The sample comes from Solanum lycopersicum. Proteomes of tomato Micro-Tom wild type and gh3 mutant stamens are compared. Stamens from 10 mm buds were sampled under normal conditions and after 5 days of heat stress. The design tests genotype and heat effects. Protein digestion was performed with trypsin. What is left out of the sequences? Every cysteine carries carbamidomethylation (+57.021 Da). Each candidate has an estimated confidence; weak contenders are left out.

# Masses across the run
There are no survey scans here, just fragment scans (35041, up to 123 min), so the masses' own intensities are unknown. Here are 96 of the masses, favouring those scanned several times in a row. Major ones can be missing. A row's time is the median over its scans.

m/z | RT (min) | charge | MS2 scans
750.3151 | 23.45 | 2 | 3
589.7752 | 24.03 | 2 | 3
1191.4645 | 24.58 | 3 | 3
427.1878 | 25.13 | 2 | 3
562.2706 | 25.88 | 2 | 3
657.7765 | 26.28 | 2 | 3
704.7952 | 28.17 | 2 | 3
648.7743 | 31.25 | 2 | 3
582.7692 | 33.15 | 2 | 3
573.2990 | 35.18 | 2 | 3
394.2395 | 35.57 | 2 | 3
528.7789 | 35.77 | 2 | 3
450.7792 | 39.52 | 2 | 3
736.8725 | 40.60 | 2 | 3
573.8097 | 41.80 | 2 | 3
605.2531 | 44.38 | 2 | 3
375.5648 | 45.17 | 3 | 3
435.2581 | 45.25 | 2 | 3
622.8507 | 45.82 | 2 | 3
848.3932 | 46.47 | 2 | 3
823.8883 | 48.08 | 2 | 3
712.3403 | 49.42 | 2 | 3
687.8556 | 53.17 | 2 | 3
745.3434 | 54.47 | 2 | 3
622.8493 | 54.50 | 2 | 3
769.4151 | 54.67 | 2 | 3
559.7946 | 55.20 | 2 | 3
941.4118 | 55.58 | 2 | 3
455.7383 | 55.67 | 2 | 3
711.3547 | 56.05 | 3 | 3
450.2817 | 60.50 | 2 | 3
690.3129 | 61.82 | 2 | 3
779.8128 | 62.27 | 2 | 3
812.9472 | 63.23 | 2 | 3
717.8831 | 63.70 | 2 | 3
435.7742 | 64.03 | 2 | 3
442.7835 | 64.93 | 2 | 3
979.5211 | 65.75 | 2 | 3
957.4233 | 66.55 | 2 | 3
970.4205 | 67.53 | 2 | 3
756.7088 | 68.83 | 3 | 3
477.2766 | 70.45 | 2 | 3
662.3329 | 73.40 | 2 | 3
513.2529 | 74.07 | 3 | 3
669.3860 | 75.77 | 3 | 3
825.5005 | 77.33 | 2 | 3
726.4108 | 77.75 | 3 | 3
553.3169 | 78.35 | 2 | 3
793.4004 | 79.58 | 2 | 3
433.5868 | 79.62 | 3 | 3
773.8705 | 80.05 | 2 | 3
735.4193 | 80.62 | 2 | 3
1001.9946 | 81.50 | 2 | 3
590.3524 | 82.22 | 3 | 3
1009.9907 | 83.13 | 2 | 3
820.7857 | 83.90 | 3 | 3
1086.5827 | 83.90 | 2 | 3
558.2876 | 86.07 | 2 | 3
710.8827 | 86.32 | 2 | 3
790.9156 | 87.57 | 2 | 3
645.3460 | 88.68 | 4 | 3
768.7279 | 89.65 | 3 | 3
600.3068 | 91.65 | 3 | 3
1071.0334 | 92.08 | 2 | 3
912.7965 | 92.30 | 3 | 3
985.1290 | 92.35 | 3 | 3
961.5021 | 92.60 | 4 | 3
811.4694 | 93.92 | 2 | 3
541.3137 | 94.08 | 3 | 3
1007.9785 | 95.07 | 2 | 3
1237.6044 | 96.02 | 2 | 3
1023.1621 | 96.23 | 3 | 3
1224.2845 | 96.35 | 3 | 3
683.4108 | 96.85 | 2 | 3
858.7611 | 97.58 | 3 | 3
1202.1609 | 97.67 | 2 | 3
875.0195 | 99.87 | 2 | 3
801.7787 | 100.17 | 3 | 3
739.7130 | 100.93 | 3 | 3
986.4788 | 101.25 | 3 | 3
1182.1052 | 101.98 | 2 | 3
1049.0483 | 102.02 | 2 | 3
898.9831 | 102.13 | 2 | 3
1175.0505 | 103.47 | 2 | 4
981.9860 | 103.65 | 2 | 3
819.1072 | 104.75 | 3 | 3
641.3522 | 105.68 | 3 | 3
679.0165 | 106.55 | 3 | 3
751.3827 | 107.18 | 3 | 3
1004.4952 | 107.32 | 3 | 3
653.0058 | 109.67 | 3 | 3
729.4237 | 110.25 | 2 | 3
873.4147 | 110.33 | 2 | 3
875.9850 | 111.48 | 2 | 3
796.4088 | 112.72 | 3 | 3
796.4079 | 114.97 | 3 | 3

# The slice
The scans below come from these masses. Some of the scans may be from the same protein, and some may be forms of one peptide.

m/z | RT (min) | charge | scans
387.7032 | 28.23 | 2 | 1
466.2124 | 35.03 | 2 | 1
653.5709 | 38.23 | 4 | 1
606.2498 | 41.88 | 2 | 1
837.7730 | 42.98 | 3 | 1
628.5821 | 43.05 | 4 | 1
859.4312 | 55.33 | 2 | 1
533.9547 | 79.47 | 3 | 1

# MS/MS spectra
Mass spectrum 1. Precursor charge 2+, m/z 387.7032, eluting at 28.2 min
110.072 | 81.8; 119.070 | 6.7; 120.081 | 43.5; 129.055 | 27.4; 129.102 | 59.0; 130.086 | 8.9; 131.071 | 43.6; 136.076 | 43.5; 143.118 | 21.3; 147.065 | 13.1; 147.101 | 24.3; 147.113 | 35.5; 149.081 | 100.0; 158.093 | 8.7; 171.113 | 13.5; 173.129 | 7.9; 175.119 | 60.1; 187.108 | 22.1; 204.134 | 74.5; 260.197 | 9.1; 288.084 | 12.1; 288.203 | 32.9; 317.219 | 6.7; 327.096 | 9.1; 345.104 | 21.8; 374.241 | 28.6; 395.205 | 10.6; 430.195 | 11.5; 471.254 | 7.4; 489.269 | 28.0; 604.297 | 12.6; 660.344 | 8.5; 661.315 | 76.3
Matched peaks:
m/z 147.113: y1 +K
m/z 204.134: y2 +G
m/z 317.219: y3 +I
m/z 374.241: y4 +G
m/z 489.269: y5 +D
m/z 604.297: y6 +D
m/z 661.315: y7 +G
m/z 171.113: b2 +LG
m/z 129.102: y1-18
m/z 130.086: y1-17
m/z 187.108: y2-17
m/z 471.254: y5-18
m/z 143.118: a2
m/z 288.084: internal GDD
m/z 345.104: internal GDDG
Top hit: LGDDGIGK
Certainty: very high

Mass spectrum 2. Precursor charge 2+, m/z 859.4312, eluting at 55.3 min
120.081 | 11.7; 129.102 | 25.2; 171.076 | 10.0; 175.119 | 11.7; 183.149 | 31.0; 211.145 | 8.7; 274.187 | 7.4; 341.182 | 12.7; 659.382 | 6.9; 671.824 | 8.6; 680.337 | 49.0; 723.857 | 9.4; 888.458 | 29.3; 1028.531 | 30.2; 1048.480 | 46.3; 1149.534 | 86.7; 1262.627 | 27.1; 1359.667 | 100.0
Matched peaks:
m/z 175.119: y1 +R
m/z 274.187: y2 +V
m/z 659.382: y6
m/z 888.458: y8 +ND
m/z 1048.480: y9 +C
m/z 1149.534: y10 +T
m/z 1262.627: y11 +I
m/z 1359.667: y12 +P
m/z 680.337: y12^2
m/z 723.857: y13^2 +S
m/z 671.824: y12-17^2
m/z 341.182: b4-18
m/z 183.149: internal PI-28
m/z 211.145: internal PI
Top hit: IGTSPITCNDNLSAVR
Certainty: very high

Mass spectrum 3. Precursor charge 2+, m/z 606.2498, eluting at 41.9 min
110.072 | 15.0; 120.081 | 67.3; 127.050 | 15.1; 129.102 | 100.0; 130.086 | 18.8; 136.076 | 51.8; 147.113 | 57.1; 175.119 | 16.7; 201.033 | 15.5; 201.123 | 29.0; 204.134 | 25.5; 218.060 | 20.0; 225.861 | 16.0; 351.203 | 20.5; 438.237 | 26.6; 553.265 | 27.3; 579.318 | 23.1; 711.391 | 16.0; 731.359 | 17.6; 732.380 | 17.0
Matched peaks: none made
Top hit: not identified

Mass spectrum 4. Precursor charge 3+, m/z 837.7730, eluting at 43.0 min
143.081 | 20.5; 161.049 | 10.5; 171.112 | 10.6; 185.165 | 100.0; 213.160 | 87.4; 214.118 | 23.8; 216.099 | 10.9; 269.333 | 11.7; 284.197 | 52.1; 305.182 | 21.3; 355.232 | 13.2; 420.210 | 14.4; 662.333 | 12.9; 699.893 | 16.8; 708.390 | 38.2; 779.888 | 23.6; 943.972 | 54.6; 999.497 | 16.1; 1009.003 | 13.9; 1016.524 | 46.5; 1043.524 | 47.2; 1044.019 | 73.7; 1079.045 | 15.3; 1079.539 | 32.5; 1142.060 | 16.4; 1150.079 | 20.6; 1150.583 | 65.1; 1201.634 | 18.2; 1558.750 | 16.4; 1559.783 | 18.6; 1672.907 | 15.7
Matched peaks:
m/z 305.182: y3 +TGK
m/z 420.210: y4 +D
m/z 662.333: y6 +EL
m/z 1016.524: y9 +PKE
m/z 1201.634: y11 +GK
m/z 1558.750: y16
m/z 779.888: y16^2
m/z 943.972: y19^2 +SQL
m/z 1043.524: y21^2 +AQ
m/z 1079.045: y22^2 +A
m/z 1150.079: y24^2 +AA
m/z 213.160: b2 +LV
m/z 284.197: b3 +A
m/z 355.232: b4 +A
m/z 999.497: y9-17
m/z 185.165: a2
m/z 143.081: internal AA
m/z 171.112: internal VA
m/z 214.118: internal AAA
m/z 216.099: internal QS
m/z 1044.019: y21^2 isotope
m/z 1079.539: y22^2 isotope
Top hit: LVAAAAQSQLGGGGEGKPKEELDTGK
Certainty: high

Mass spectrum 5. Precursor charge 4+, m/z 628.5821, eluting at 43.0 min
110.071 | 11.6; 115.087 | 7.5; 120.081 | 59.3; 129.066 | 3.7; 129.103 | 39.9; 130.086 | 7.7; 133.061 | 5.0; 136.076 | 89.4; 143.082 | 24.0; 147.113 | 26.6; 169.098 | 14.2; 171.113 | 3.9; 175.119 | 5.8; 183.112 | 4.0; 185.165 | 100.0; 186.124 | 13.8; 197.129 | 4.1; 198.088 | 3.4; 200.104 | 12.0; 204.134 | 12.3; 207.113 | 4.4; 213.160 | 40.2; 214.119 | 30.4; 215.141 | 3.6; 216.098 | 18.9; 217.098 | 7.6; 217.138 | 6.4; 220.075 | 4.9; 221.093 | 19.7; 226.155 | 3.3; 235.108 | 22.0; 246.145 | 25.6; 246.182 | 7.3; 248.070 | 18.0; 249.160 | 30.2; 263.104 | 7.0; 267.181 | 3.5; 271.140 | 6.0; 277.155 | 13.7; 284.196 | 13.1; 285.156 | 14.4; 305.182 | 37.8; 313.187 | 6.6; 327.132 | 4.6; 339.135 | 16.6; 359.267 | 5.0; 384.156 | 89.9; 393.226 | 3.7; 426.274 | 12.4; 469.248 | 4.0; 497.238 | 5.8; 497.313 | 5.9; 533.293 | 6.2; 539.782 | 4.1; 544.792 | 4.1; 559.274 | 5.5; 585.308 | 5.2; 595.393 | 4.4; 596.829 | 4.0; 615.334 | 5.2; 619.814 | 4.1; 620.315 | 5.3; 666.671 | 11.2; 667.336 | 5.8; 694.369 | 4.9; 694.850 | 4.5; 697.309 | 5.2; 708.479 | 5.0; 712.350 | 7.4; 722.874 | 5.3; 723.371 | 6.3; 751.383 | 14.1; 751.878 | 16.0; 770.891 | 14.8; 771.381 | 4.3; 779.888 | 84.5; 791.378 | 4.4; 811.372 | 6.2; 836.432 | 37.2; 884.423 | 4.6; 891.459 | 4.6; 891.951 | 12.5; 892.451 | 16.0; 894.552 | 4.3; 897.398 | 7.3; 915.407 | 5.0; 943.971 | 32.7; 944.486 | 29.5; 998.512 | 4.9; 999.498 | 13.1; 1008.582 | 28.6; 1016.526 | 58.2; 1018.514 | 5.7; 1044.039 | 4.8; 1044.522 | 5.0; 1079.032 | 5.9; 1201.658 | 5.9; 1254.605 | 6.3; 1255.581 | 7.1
Same neutral mass as scan 4, in a different charge state and at about the same time. The peaks in common include scan 4's b2, b3, y3, y9, y16^2 and y19^2.
Matched peaks:
m/z 147.113: y1 +K
m/z 204.134: y2 +G
m/z 305.182: y3 +T
m/z 533.293: y5 +LD
m/z 791.378: y7 +EE
m/z 1016.526: y9 +PK
m/z 722.874: y14^2
m/z 751.383: y15^2 +G
m/z 779.888: y16^2 +G
m/z 836.432: y17^2 +L
m/z 943.971: y19^2 +SQ
m/z 213.160: b2 +LV
m/z 284.196: b3 +A
m/z 426.274: b5 +AA
m/z 497.313: b6 +A
m/z 129.103: y1-18
m/z 130.086: y1-17
m/z 186.124: y2-18
m/z 998.512: y9-18
m/z 999.498: y9-17
m/z 770.891: y16-18^2
m/z 771.381: y16-17^2
m/z 891.459: y18-18^2
m/z 891.951: y18-17^2
m/z 185.165: a2
m/z 214.119: internal AAA
m/z 271.140: internal AAQ
m/z 285.156: internal AAAA
m/z 313.187: internal VAAA
m/z 712.350: internal PKEELD
m/z 723.371: y14^2 isotope
m/z 751.878: y15^2 isotope
m/z 892.451: y18-17^2 isotope
Top hit: LVAAAAQSQLGGGGEGKPKEELDTGK
Certainty: very high

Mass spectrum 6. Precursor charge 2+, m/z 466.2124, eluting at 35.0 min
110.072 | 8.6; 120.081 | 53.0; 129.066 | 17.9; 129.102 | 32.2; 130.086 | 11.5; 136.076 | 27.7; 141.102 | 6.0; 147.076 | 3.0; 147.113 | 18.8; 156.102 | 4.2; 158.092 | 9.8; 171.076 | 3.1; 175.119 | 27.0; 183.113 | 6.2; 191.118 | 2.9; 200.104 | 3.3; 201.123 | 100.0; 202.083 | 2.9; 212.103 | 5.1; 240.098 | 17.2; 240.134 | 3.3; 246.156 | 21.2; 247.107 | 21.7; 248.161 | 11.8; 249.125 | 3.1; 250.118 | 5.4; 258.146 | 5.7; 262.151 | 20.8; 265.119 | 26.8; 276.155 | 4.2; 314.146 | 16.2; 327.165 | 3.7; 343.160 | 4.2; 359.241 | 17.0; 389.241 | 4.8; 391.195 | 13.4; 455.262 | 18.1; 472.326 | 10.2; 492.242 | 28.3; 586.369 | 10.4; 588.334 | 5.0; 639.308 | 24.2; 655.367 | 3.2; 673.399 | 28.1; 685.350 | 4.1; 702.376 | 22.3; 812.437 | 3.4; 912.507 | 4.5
Matched peaks: none made
Top hit: not identified

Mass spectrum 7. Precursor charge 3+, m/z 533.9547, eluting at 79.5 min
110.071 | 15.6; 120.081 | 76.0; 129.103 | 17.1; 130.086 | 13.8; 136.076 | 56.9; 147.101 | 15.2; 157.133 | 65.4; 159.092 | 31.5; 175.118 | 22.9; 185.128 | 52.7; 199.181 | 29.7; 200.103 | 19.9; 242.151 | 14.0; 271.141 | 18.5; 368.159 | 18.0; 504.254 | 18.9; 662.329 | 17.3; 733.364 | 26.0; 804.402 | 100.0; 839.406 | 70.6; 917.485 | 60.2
Matched peaks:
m/z 504.254: y4
m/z 662.329: y6 +AS
m/z 733.364: y7 +A
m/z 804.402: y8 +A
m/z 917.485: y9 +L
m/z 185.128: b2 +LA
m/z 242.151: b3 +G
m/z 129.103: y1-18
m/z 130.086: y1-17
m/z 157.133: a2
m/z 200.103: internal AGA
m/z 271.141: internal AGAA
m/z 110.071: immonium H
m/z 136.076: immonium Y
Top hit: LAGAAADILAAASHYGK
Certainty: high

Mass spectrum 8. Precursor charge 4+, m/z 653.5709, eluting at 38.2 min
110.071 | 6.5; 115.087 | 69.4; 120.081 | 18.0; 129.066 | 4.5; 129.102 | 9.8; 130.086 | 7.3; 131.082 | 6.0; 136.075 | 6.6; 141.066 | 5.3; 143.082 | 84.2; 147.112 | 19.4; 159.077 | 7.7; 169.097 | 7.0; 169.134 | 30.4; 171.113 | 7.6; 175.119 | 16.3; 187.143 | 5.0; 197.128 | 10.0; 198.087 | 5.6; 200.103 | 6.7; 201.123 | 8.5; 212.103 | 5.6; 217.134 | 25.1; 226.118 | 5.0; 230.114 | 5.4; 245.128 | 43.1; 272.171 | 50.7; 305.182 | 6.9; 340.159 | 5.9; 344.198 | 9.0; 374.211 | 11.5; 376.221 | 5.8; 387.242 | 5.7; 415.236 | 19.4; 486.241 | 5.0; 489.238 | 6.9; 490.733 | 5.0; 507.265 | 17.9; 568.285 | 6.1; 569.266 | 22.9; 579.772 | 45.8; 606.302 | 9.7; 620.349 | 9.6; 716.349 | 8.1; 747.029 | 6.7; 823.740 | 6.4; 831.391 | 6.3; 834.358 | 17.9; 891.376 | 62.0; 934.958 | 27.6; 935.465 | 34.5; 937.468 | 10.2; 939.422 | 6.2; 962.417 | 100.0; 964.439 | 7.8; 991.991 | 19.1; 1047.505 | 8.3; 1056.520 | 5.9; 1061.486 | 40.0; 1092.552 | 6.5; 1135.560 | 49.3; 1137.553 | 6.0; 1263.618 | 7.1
Matched peaks:
m/z 147.112: y1 +K
m/z 305.182: y3 +SA
m/z 376.221: y4 +A
m/z 507.265: y5 +M
m/z 620.349: y6 +L
m/z 937.468: y9 +TSE
m/z 1135.560: y11 +PT
m/z 568.285: y11^2
m/z 1263.618: y12 +Q
m/z 934.958: y17^2
m/z 991.991: y18^2 +N
m/z 747.029: y21^3 +GAQ
m/z 143.082: b2 +AA
m/z 129.102: y1-18
m/z 130.086: y1-17
m/z 201.123: y2-17
m/z 245.128: y5-18^2
m/z 1047.505: y19-17^2
m/z 115.087: a2
m/z 200.103: internal AAG
m/z 212.103: internal AGT-18
m/z 230.114: internal AGT
m/z 340.159: internal QNP
m/z 606.302: internal PNEHK
m/z 110.071: immonium H
m/z 935.465: y17^2 isotope
Top hit: AAAGTGAQNPNEHKQPTTSELMASAK as its M+1 isotope
Certainty: high

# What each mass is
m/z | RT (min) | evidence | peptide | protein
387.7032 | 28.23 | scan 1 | LGDDGIGK | Uncharacterized protein (A0A3Q7GEQ5)
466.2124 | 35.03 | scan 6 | unknown | -
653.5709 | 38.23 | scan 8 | AAAGTGAQNPNEHKQPTTSELMASAK as its M+1 isotope | Uncharacterized protein (A0A3Q7GEQ5)
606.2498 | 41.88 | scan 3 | unknown | -
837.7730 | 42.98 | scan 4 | LVAAAAQSQLGGGGEGKPKEELDTGK | Uncharacterized protein (A0A3Q7GEQ5)
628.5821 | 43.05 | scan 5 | LVAAAAQSQLGGGGEGKPKEELDTGK | Uncharacterized protein (A0A3Q7GEQ5)
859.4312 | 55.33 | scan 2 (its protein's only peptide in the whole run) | IGTSPITCNDNLSAVR | Anion-transporting ATPase-like domain-containing protein (A0A3Q7GEU9) (rests on one peptide)
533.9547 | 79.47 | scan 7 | LAGAAADILAAASHYGK | Uncharacterized protein (A0A3Q7GEQ5)

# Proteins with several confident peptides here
- Scans 1, 4, 5, 7 and 8: 4 peptides of Uncharacterized protein (LOC101249173, A0A3Q7GEQ5). These scans cover residues 81-157 of its 400 residues.